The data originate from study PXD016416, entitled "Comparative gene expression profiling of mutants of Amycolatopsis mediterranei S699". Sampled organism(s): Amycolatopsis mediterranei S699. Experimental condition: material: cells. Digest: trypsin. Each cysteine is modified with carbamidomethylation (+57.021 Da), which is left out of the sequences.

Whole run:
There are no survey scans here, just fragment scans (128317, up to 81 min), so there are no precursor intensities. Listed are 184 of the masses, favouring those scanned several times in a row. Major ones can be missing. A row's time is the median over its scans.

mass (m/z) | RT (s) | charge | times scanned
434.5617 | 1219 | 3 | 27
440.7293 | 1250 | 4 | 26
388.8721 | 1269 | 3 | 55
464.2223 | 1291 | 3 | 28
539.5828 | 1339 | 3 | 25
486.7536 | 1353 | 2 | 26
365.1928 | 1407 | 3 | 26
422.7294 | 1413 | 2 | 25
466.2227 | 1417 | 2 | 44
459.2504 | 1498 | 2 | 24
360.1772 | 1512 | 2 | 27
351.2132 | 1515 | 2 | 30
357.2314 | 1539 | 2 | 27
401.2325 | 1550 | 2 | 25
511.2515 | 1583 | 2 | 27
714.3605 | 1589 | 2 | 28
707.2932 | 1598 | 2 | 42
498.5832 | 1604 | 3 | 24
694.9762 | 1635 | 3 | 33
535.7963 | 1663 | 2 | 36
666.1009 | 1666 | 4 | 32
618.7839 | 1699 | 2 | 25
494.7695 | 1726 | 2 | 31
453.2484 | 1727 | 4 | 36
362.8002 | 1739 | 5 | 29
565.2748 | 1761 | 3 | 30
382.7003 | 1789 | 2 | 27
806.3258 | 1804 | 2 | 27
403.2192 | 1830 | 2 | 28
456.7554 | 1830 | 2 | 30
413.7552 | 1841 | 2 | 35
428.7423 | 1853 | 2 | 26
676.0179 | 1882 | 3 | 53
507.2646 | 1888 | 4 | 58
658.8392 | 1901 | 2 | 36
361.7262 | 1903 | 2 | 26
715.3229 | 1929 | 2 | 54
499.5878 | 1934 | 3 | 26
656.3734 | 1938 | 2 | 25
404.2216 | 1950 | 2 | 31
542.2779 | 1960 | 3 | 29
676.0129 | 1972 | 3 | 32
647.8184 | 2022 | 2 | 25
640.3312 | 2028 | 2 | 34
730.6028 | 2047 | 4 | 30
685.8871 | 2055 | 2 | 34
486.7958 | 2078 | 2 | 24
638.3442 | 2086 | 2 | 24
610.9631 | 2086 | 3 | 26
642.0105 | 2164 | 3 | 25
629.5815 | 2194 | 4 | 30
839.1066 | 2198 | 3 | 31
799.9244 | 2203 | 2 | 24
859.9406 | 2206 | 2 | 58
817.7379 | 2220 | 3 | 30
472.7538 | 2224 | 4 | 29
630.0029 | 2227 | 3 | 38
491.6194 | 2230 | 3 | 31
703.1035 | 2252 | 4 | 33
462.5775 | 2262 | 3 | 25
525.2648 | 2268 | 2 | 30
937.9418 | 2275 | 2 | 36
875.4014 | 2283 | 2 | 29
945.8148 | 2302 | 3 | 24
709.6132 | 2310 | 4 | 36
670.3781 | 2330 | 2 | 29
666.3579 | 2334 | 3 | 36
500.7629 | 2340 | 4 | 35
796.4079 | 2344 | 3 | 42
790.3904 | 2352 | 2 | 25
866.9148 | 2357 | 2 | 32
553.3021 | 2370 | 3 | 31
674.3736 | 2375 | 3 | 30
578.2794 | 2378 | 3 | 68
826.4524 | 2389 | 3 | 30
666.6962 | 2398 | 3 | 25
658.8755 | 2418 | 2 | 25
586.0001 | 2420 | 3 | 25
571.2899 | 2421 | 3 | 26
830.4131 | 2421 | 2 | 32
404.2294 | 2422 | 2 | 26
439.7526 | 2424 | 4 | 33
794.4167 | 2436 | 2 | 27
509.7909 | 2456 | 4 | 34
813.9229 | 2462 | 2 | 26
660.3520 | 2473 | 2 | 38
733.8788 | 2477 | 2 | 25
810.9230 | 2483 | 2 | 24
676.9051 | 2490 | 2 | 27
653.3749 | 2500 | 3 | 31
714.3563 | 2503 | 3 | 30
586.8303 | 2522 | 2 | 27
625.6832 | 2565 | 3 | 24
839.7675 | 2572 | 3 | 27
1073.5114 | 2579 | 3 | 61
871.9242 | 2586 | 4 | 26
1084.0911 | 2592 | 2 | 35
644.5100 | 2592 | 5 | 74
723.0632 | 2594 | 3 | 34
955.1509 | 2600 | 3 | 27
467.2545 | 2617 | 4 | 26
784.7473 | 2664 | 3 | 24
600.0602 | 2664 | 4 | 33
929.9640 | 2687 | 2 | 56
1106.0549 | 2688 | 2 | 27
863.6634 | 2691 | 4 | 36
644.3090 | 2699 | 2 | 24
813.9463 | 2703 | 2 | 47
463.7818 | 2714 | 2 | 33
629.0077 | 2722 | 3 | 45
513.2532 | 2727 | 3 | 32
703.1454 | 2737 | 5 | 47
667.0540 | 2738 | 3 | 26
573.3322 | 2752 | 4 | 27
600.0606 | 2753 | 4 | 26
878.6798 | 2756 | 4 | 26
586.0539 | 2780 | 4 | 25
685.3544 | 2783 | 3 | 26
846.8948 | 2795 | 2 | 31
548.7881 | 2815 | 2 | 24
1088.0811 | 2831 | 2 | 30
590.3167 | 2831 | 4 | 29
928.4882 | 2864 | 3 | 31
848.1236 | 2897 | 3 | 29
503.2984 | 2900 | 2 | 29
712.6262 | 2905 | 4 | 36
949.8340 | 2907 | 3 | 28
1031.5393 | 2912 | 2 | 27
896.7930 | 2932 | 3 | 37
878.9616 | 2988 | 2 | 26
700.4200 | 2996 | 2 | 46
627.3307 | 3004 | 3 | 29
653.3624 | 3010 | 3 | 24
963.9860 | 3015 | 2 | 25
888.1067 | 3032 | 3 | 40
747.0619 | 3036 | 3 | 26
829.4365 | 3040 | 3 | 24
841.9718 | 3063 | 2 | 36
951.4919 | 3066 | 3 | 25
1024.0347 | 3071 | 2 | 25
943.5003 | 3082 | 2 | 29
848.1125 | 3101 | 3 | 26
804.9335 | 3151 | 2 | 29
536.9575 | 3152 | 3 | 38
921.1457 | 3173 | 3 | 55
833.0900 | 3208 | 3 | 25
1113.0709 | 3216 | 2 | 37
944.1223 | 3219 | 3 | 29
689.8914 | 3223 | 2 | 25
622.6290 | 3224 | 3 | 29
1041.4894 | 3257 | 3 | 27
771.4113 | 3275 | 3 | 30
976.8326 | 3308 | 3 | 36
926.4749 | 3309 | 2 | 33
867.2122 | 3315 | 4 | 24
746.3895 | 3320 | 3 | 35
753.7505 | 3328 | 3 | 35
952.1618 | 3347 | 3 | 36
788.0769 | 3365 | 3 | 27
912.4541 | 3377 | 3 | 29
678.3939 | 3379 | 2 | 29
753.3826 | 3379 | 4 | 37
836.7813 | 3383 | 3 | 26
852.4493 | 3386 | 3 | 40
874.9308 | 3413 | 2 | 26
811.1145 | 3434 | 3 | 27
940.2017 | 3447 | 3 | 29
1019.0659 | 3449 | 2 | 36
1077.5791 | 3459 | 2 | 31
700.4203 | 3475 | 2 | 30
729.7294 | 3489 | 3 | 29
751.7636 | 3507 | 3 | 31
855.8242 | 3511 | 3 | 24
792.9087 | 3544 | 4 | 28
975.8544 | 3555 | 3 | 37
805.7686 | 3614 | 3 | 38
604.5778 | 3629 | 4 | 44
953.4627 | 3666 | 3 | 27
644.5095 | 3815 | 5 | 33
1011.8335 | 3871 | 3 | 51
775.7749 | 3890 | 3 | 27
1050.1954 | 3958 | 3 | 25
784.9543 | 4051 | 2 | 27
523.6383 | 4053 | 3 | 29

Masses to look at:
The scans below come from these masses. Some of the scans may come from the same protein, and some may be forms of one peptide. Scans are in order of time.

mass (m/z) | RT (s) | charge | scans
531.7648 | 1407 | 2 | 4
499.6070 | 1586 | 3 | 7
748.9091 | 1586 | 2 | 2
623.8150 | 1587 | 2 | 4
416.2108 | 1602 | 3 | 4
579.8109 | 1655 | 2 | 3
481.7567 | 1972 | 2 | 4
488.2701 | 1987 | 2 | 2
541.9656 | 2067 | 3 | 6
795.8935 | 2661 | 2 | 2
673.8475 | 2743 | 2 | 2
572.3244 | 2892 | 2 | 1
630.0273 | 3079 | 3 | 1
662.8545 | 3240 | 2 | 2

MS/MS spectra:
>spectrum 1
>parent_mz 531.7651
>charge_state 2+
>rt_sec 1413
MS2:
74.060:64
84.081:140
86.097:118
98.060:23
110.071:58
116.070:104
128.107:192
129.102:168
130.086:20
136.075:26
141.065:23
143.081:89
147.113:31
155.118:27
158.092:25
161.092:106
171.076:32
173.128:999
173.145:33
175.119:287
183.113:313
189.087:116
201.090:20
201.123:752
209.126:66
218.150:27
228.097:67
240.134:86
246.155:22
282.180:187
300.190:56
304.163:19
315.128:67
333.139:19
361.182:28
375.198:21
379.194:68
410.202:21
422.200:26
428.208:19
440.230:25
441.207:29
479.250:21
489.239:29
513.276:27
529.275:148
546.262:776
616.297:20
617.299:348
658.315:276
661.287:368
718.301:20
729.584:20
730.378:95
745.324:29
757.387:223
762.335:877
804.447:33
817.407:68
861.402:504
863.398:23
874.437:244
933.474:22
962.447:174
Explained peaks: y1 +R (175.119), y3 +AD (361.182), y4 +Q (489.239), y5 +G (546.262), y6 +A (617.299), y7 +L (730.378), y8 +S (817.407), y9 +G (874.437), b2 +ST (189.087), b4 +GS (333.139), y1-NH3 (158.092), b2-H2O (171.076), b3-H2O (228.097), b4-H2O (315.128), b5-H2O (428.208), a2 (161.092), T immonium (74.060), L/I immonium (86.097)
Suggested sequence: STGSLAGQADR, probability 0.99
Source protein: 6-deoxyerythronolide-B synthase (RAM_03165, A0A9R0NR65)
Another precursor seems to contribute: VTVTDGNAER [z=2] - b2 (201.123), b3 (300.190), y2 (304.163), y3 (375.198), y6 (661.287), y7 (762.335), y8 (861.402), y9 (962.447)

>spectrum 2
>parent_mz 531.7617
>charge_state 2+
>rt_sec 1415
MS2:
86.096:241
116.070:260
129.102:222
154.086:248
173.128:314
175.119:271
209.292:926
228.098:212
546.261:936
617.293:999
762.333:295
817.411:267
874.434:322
The same precursor as scan 1 and at about the same time. The peaks in common include scan 1's y1, y5, y6, y8 and y9.
Explained peaks: y1 +R (175.119), y5 (546.261), y6 +A (617.293), y8 +SL (817.411), y9 +G (874.434), b3-H2O (228.098), L/I immonium (86.096)
Suggested sequence: STGSLAGQADR, probability 0.99
Source protein: 6-deoxyerythronolide-B synthase (RAM_03165, A0A9R0NR65)

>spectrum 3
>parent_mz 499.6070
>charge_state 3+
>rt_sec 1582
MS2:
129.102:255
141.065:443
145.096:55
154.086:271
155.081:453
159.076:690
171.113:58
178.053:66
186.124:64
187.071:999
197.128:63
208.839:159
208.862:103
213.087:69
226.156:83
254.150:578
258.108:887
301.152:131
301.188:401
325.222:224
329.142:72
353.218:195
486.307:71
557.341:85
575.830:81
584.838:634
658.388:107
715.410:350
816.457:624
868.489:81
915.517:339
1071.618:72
Explained peaks: y3 +PGK (301.188), y5 +GK (486.307), y6 +A (557.341), y7 +T (658.388), y8 +G (715.410), y9 +T (816.457), y10 +V (915.517), y12 +GV (1071.618), y13++ +P (584.838), b2 +GE (187.071), b3 +A (258.108), b4 +A (329.142), y1-H2O (129.102), y2-H2O (186.124), y13-H2O++ (575.830), a2 (159.076), a4 (301.152), internal-PG (155.081), internal-KP (226.156), internal-PGV (254.150), internal-PGVV (353.218)
Suggested sequence: GEAAPGVVTGTAGKPGK, probability 0.99
Source protein: 6-deoxyerythronolide-B synthase (RAM_03165, A0A9R0NR65)

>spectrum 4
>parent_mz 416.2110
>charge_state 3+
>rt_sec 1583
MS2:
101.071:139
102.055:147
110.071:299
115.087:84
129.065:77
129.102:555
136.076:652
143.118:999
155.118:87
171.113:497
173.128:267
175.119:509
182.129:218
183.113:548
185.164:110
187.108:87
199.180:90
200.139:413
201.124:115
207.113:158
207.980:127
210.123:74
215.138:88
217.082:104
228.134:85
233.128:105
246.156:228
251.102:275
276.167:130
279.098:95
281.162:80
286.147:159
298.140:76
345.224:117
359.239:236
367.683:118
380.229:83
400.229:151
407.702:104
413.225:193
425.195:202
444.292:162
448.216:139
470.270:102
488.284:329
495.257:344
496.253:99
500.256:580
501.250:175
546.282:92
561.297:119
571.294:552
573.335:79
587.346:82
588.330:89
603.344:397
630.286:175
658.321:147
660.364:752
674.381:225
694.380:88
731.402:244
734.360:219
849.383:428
Explained peaks: y1 +R (175.119), y2 +T (276.167), y3 +H (413.225), y3++ (207.113), y4 +S (500.256), y5 +A (571.294), y5++ (286.147), y6 +Y (734.360), y6++ (367.683), y7 +D (849.383), y7++ (425.195), b2 +QV (228.134), b2-H2O (210.123), b3-H2O (281.162), b4-H2O (380.229), b5-H2O (495.257), b6-H2O (658.321), a1 (101.071), a2 (200.139), H immonium (110.071), Y immonium (136.076)
Suggested sequence: QVAVDYASHTR, probability 0.99
Source protein: 6-deoxyerythronolide-B synthase (RAM_03165, A0A9R0NR65)

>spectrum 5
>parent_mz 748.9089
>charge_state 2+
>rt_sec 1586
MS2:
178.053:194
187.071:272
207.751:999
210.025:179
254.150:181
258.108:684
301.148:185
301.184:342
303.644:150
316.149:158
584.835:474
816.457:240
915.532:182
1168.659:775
Same neutral mass as scan 3, at another charge and at about the same time. Recurring here: that scan's b2, b3, y3, y9, y10 and y13++.
Explained peaks: y3 +PGK (301.184), y9 (816.457), y10 +V (915.532), y13 +PGV (1168.659), y13++ (584.835), b2 +GE (187.071), b3 +A (258.108), internal-PGV (254.150)
Suggested sequence: GEAAPGVVTGTAGKPGK, probability 0.90
Source protein: 6-deoxyerythronolide-B synthase (RAM_03165, A0A9R0NR65)

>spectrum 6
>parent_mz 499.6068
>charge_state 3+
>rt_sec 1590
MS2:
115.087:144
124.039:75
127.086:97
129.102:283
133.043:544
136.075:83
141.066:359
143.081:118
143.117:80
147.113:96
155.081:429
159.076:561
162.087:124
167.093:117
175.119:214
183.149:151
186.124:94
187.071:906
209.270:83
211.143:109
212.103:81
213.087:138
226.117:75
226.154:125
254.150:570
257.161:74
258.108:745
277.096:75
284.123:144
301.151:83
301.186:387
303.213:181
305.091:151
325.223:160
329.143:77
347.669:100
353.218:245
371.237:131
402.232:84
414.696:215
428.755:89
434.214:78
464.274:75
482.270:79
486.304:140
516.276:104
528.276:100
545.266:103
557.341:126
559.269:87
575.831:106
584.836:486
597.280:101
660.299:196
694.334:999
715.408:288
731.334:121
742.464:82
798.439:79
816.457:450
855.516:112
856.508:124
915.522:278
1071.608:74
The same precursor as scan 3 and at about the same time. The peaks in common include scan 3's y3, y5, y6, y8, y9, y10, y12 and y13++.
Explained peaks: y1 +K (147.113), y3 +PG (301.186), y5 +GK (486.304), y6 +A (557.341), y8 +GT (715.408), y9 +T (816.457), y10 +V (915.522), y12 +GV (1071.608), y13++ +P (584.836), b2 +GE (187.071), b3 +A (258.108), b4 +A (329.143), y1-H2O (129.102), y2-H2O (186.124), y9-H2O (798.439), y13-H2O++ (575.831), a2 (159.076), a4 (301.151), internal-APG (226.117), internal-PGV (254.150), internal-AGK (257.161), internal-PGVV (353.218)
Suggested sequence: GEAAPGVVTGTAGKPGK, probability 0.99
Source protein: 6-deoxyerythronolide-B synthase (RAM_03165, A0A9R0NR65)

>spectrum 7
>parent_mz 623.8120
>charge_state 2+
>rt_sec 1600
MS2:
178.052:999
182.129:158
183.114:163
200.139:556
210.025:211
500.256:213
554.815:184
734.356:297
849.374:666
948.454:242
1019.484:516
Same neutral mass as scan 4, at another charge and at about the same time. Shared peaks include that scan's y4, y6 and y7.
Explained peaks: y4 (500.256), y6 +YA (734.356), y7 +D (849.374), y8 +V (948.454), y9 +A (1019.484), a2 (200.139)
Suggested sequence: QVAVDYASHTR, probability 0.99
Source protein: 6-deoxyerythronolide-B synthase (RAM_03165, A0A9R0NR65)

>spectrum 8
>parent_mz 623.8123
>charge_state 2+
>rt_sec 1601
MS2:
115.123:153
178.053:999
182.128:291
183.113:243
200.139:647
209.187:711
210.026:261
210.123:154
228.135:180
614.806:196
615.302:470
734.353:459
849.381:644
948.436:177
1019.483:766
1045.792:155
The same precursor as scan 7 and at about the same time. The peaks in common include that scan's y6, y7, y8 and y9.
Explained peaks: y6 (734.353), y7 +D (849.381), y8 +V (948.436), y9 +A (1019.483), b2 +QV (228.135), b2-H2O (210.123), a2 (200.139), precursor-H2O++ (614.806), precursor-NH3++ (615.302)
Suggested sequence: QVAVDYASHTR, probability 0.90
Source protein: 6-deoxyerythronolide-B synthase (RAM_03165, A0A9R0NR65)

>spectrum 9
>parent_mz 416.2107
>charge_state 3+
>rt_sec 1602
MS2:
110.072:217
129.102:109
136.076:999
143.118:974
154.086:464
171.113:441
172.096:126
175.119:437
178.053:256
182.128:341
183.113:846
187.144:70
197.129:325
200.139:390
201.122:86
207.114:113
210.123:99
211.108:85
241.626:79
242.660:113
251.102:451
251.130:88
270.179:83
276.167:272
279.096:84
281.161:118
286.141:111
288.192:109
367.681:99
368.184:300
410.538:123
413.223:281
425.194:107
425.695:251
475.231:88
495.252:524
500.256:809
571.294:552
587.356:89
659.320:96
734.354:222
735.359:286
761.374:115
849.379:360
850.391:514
Same neutral mass as scan 7, in a different charge state and at about the same time. Recurring here: that scan's y4, y6 and y7.
Explained peaks: y1 +R (175.119), y2 +T (276.167), y3 +H (413.223), y3++ (207.114), y4 +S (500.256), y5 +A (571.294), y6 +Y (734.354), y6++ (367.681), y7 +D (849.379), y7++ (425.194), y4-H2O++ (241.626), b2-H2O (210.123), b2-NH3 (211.108), b3-H2O (281.161), b5-H2O (495.252), a2 (200.139), precursor-NH3+++ (410.538), internal-VA-CO (143.118), internal-VA (171.113), internal-DY-CO (251.102), internal-VAV (270.179), internal-DY (279.096), H immonium (110.072), Y immonium (136.076)
Suggested sequence: QVAVDYASHTR, probability 0.99
Source protein: 6-deoxyerythronolide-B synthase (RAM_03165, A0A9R0NR65)

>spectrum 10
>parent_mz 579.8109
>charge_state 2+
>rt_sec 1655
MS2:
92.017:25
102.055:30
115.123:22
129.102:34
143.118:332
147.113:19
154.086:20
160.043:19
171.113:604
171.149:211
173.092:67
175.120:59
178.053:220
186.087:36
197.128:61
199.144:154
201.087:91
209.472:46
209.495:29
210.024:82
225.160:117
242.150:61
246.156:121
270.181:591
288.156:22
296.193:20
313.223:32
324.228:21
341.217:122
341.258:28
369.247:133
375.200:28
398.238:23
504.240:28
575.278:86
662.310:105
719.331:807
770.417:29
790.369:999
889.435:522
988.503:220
Explained peaks: y1 +R (175.120), y2 +A (246.156), y3 +E (375.200), y4 +E (504.240), y5 +A (575.278), y6 +S (662.310), y7 +G (719.331), y8 +A (790.369), y9 +V (889.435), y10 +V (988.503), b2 +AV (171.113), b3 +V (270.181), b4 +V (369.247), a2 (143.118), internal-VV-CO (171.149), internal-AE-CO (173.092), internal-VV (199.144), internal-AE (201.087), E immonium (102.055)
Suggested sequence: AVVVAGSAEEAR, probability 0.99
Source protein: 6-deoxyerythronolide-B synthase (RAM_03165, A0A9R0NR65)

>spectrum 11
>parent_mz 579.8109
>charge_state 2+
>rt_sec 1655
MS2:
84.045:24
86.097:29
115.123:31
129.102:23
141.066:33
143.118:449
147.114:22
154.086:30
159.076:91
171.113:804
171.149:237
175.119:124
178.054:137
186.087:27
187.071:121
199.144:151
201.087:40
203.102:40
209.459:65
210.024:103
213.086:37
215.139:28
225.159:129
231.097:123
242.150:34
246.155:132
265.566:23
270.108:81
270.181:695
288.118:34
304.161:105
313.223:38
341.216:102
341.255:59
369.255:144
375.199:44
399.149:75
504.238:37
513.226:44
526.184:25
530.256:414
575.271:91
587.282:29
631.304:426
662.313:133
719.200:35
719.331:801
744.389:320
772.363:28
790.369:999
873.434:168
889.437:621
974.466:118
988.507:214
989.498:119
The same precursor as scan 10 and at about the same time. Shared peaks include that scan's y3, y4, y5, y6, y7, y8, y9 and y10.
Explained peaks: y1 +R (175.119), y2 +A (246.155), y3 +E (375.199), y4 +E (504.238), y5 +A (575.271), y6 +S (662.313), y7 +G (719.331), y8 +A (790.369), y9 +V (889.437), y10 +V (988.507), b2 +AV (171.113), b3 +V (270.181), b4 +V (369.255), y8-H2O (772.363), a2 (143.118), a4 (341.255), internal-SA-H2O (141.066), internal-SA (159.076), internal-VV-CO (171.149), internal-VV (199.144), internal-AE (201.087), E-H2O immonium (84.045)
Suggested sequence: AVVVAGSAEEAR, probability 0.99
Source protein: 6-deoxyerythronolide-B synthase (RAM_03165, A0A9R0NR65)
Another precursor seems to contribute: GETELTPEER [z=2] - b2 (187.071), b3 (288.118), y2 (304.161), y4 (530.256), y5 (631.304), y6 (744.389), y7 (873.434)

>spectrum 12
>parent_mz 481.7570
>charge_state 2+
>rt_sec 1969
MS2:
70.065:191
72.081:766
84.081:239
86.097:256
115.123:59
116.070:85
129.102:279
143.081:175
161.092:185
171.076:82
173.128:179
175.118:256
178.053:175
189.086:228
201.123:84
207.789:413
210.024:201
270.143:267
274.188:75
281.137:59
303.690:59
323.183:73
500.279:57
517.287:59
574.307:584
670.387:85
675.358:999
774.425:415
Explained peaks: y1 +R (175.118), y2 +V (274.188), y4 +GW (517.287), y5 +G (574.307), y6 +T (675.358), y7 +V (774.425), b2 +ST (189.086), b2-H2O (171.076), b3-H2O (270.143), a2 (161.092), internal-TV-CO (173.128), internal-TV (201.123), V immonium (72.081)
Suggested sequence: STVTGGWVR, probability 0.99
Source protein: 6-deoxyerythronolide-B synthase (RAM_03165, A0A9R0NR65)

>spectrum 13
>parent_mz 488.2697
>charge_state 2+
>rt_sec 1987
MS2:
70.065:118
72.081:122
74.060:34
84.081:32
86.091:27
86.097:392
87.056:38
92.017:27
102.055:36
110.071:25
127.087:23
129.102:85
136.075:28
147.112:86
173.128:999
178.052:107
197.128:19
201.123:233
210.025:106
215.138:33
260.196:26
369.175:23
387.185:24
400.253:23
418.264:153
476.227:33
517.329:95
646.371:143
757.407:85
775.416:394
Explained peaks: y1 +K (147.112), y2 +L (260.196), y4 +GT (418.264), y5 +V (517.329), y6 +E (646.371), y7 +E (775.416), b2 +SL (201.123), y1-H2O (129.102), y4-H2O (400.253), y7-H2O (757.407), a2 (173.128), internal-TL-H2O (197.128), internal-TL (215.138), internal-EVGT (387.185), V immonium (72.081), T immonium (74.060), K-NH3 immonium (84.081), L/I immonium (86.097), E immonium (102.055)
Suggested sequence: SLEEVGTLK, probability 0.99
Source protein: 6-deoxyerythronolide-B synthase (RAM_03165, A0A9R0NR65)

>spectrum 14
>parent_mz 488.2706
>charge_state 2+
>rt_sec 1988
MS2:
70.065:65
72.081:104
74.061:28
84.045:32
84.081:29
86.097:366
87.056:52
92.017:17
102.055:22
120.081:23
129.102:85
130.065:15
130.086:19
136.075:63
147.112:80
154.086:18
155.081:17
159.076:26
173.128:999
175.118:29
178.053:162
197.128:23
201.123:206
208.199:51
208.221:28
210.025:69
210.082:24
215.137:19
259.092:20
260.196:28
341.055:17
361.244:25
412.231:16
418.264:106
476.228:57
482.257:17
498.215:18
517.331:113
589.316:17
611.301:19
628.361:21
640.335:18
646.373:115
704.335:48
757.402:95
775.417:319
Same precursor as scan 13 and at about the same time. The peaks in common include scan 13's b2, y1, y2, y4, y5, y6 and y7.
Explained peaks: y1 +K (147.112), y2 +L (260.196), y3 +T (361.244), y4 +G (418.264), y5 +V (517.331), y6 +E (646.373), y7 +E (775.417), b2 +SL (201.123), y1-H2O (129.102), y1-NH3 (130.086), y6-H2O (628.361), y7-H2O (757.402), a2 (173.128), internal-GT (159.076), internal-TL-H2O (197.128), internal-TL (215.137), internal-EE (259.092), V immonium (72.081), T immonium (74.061), E-H2O immonium (84.045), K-NH3 immonium (84.081), L/I immonium (86.097), E immonium (102.055)
Suggested sequence: SLEEVGTLK, probability 0.99
Source protein: 6-deoxyerythronolide-B synthase (RAM_03165, A0A9R0NR65)

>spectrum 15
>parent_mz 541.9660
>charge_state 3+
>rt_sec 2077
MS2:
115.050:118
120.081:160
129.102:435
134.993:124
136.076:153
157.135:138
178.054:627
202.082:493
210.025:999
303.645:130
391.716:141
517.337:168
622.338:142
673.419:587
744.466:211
Explained peaks: y5 (517.337), y7 +GV (673.419), y8 +A (744.466), b2 +SN (202.082), y1-H2O (129.102)
Suggested sequence: SNIGHTQAAAGVASVIK, probability 0.45 or SNLGHTQAAAGVASVIK, probability 0.45
The I/L forms fit the peaks equally well.
Source protein: 6-deoxyerythronolide-B synthase (RAM_03165, A0A9R0NR65)

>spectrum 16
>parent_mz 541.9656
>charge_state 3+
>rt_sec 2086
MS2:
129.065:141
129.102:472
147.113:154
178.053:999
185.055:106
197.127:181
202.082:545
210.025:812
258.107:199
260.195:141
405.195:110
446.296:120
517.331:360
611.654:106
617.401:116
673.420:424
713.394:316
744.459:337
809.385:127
Explained peaks: y1 +K (147.113), y2 +I (260.195), y4 +SV (446.296), y5 +A (517.331), y7 +GV (673.420), y8 +A (744.459), b2 +SN (202.082), b8 (809.385), b8++ (405.195), y1-H2O (129.102), b2-NH3 (185.055), internal-AG (129.065)
Suggested sequence: SNIGHTQAAAGVASVIK, probability 0.50 or SNLGHTQAAAGVASVIK, probability 0.50
The I/L forms fit the peaks equally well.
Source protein: 6-deoxyerythronolide-B synthase (RAM_03165, A0A9R0NR65)

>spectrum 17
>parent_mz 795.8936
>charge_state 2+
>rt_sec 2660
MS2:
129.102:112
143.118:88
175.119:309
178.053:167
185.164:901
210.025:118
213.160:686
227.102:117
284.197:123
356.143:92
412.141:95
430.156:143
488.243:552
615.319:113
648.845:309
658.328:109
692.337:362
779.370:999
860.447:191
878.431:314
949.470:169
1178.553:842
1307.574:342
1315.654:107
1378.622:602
Explained peaks: y1 +R (175.119), y4 +PTD (488.243), y6 +GF (692.337), y7 +S (779.370), y8 +V (878.431), y9 +A (949.470), y12 +GGD (1178.553), y13 +E (1307.574), y14 +A (1378.622), b2 +LV (213.160), b3 +A (284.197), a2 (185.164)
Suggested sequence: LVAEGGDAVSGFPTDR, probability 0.99
Source protein: 6-deoxyerythronolide-B synthase (RAM_03165, A0A9R0NR65)

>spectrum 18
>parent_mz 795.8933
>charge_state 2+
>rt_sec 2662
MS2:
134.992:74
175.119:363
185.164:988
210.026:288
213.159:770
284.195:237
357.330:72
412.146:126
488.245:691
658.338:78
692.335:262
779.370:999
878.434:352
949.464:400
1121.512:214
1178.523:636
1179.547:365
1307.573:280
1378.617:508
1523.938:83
The same precursor as scan 17 and at about the same time. Recurring here: scan 17's y1, y4, y6, y7, y8, y9, y13 and y14.
Explained peaks: y1 +R (175.119), y4 +PTD (488.245), y6 +GF (692.335), y7 +S (779.370), y8 +V (878.434), y9 +A (949.464), y11 +GD (1121.512), y12 +G (1178.523), y13 +E (1307.573), y14 +A (1378.617), b2 +LV (213.159), b3 +A (284.195), a2 (185.164)
Suggested sequence: LVAEGGDAVSGFPTDR, probability 0.99
Source protein: 6-deoxyerythronolide-B synthase (RAM_03165, A0A9R0NR65)

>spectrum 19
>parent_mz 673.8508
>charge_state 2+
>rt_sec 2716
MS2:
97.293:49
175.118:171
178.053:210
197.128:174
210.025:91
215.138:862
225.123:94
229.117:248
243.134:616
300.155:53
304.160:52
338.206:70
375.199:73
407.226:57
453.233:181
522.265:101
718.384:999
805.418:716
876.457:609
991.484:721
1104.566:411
Explained peaks: y1 +R (175.118), y2 +E (304.160), y3 +A (375.199), y4 +F (522.265), y6 +PV (718.384), y7 +S (805.418), y8 +A (876.457), y9 +D (991.484), y10 +L (1104.566), b2 +EL (243.134), b2-H2O (225.123), b3-H2O (338.206), b4-H2O (453.233), a2 (215.138), internal-PV (197.128), internal-LD (229.117), internal-LDA (300.155)
Suggested sequence: ELLDASPVFAER, probability 0.99
Source protein: 6-deoxyerythronolide-B synthase (RAM_03165, A0A9R0NR65)

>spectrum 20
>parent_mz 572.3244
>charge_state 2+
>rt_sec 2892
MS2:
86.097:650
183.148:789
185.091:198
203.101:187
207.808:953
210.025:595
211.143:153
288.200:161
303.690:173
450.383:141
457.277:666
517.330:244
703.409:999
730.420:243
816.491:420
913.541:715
Explained peaks: y5 (517.330), y6 +W (703.409), y7 +L (816.491), y8 +P (913.541), y8++ (457.277), a2 (203.101), internal-PL-CO (183.148), internal-PL (211.143), L/I immonium (86.097)
Suggested sequence: ETPLWLGSLK, probability 0.90
Source protein: 6-deoxyerythronolide-B synthase (RAM_03165, A0A9R0NR65)

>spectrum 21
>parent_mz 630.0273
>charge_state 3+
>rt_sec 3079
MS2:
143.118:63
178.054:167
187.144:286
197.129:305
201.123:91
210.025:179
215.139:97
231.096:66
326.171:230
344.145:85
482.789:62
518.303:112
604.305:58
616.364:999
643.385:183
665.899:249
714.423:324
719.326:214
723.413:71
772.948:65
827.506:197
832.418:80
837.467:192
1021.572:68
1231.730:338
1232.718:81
Explained peaks: y7 (643.385), y8 +A (714.423), y9 +L (827.506), y10++ +H (482.789), y13 +PLG (1231.730), y13++ (616.364), y14++ +V (665.899), y15++ +D (723.413), y16++ +V (772.948), y17++ +E (837.467), b2 +LT (215.139), b2-H2O (197.129), b3-H2O (326.171), a2 (187.144), internal-TE (231.096), internal-EVD (344.145), internal-PLGHL (518.303)
Suggested sequence: LTEVDVPLGHLAGALVAGR, probability 0.99
Source protein: 6-deoxyerythronolide-B synthase (RAM_03165, A0A9R0NR65)

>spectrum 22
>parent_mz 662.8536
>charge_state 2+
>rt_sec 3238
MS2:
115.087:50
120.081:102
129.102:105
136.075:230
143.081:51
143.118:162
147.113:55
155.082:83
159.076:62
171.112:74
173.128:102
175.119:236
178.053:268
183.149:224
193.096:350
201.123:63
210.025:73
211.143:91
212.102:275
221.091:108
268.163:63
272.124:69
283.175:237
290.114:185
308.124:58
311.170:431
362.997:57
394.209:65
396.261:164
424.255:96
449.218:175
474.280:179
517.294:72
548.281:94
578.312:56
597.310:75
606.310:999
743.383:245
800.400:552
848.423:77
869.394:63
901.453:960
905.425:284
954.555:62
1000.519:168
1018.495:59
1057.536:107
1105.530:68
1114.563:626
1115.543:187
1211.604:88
Explained peaks: y1 +R (175.119), y3 +LW (474.280), y6 +PGD (743.383), y7 +G (800.400), y8 +T (901.453), y9 +V (1000.519), y10 +G (1057.536), y11 +G (1114.563), y12 +P (1211.604), y12++ (606.310), b2 +LP (211.143), b3 +G (268.163), b5 +GV (424.255), y12-H2O++ (597.310), a2 (183.149), a5 (396.261), internal-PG (155.082), internal-TG (159.076), internal-VT-CO (173.128), internal-VT (201.123), internal-PGG (212.102), internal-PGGV (311.170)
Suggested sequence: LPGGVTGPGDLWR, probability 0.99
Source protein: 6-deoxyerythronolide-B synthase (RAM_03165, A0A9R0NR65)
Another precursor seems to contribute: GYSLGNWVCAAK [z=2] - y1 (147.113), b2 (221.091), b3 (308.124), y4 (449.218), y5 (548.281), y8 (905.425)

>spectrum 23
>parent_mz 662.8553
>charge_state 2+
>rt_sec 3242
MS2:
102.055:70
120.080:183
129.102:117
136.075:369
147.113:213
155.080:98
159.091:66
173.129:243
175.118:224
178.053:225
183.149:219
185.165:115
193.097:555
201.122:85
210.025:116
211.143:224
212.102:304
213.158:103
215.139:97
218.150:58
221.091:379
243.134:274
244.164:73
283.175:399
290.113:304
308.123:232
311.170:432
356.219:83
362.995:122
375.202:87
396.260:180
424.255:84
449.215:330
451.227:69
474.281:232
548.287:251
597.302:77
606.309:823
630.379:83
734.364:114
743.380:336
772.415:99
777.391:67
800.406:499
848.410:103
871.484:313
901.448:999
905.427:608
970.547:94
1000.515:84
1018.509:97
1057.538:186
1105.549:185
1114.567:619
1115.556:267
Same precursor as scan 22 and at about the same time. The peaks in common include scan 22's y3, y6, y7, y8, y9, y10, y11 and y12++.
Explained peaks: y1 +R (175.118), y3 +LW (474.281), y6 +PGD (743.380), y7 +G (800.406), y8 +T (901.448), y8++ (451.227), y9 +V (1000.515), y10 +G (1057.538), y11 +G (1114.567), y12++ +P (606.309), b2 +LP (211.143), b5 +GGV (424.255), y12-H2O++ (597.302), a2 (183.149), a5 (396.260), internal-PGG (212.102), internal-PGGV (311.170), W immonium (159.091)
Suggested sequence: LPGGVTGPGDLWR, probability 0.99
Source protein: 6-deoxyerythronolide-B synthase (RAM_03165, A0A9R0NR65)
Another precursor seems to contribute: GYSLGNWVCAAK [z=2] - y1 (147.113), y2 (218.150), b2 (221.091), b3 (308.123), y4 (449.215), y5 (548.287), y6 (734.364), y7 (848.410), y8 (905.427), y9 (1018.509)

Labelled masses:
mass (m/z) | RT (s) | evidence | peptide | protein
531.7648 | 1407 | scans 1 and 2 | STGSLAGQADR | 6-deoxyerythronolide-B synthase (A0A9R0NR65)
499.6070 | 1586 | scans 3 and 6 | GEAAPGVVTGTAGKPGK | 6-deoxyerythronolide-B synthase (A0A9R0NR65)
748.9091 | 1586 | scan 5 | GEAAPGVVTGTAGKPGK | 6-deoxyerythronolide-B synthase (A0A9R0NR65)
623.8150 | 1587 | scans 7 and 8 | QVAVDYASHTR | 6-deoxyerythronolide-B synthase (A0A9R0NR65)
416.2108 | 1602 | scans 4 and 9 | QVAVDYASHTR | 6-deoxyerythronolide-B synthase (A0A9R0NR65)
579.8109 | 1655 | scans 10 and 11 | AVVVAGSAEEAR | 6-deoxyerythronolide-B synthase (A0A9R0NR65)
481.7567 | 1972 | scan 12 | STVTGGWVR | 6-deoxyerythronolide-B synthase (A0A9R0NR65)
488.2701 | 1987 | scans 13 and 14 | SLEEVGTLK | 6-deoxyerythronolide-B synthase (A0A9R0NR65)
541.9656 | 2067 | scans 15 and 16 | SNIGHTQAAAGVASVIK (I or L uncertain) | 6-deoxyerythronolide-B synthase (A0A9R0NR65)
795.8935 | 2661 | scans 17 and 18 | LVAEGGDAVSGFPTDR | 6-deoxyerythronolide-B synthase (A0A9R0NR65)
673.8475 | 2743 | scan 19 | ELLDASPVFAER | 6-deoxyerythronolide-B synthase (A0A9R0NR65)
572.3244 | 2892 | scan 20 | ETPLWLGSLK | 6-deoxyerythronolide-B synthase (A0A9R0NR65)
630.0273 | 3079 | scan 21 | LTEVDVPLGHLAGALVAGR | 6-deoxyerythronolide-B synthase (A0A9R0NR65)
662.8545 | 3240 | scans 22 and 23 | LPGGVTGPGDLWR | 6-deoxyerythronolide-B synthase (A0A9R0NR65)

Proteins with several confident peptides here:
- Scans 1, 2, 3, 4, 5, 6, 7, 8, 9, 10, 11, 12, 13, 14, 15, 16, 17, 18, 19, 20, 21, 22 and 23: 12 peptides of 6-deoxyerythronolide-B synthase (RAM_03165, A0A9R0NR65). These scans cover residues 16-24, 47-75, 365-391, 481-510, 517-528, 537-553, 571-582, 739-749 and 776-784 of its 1763 residues.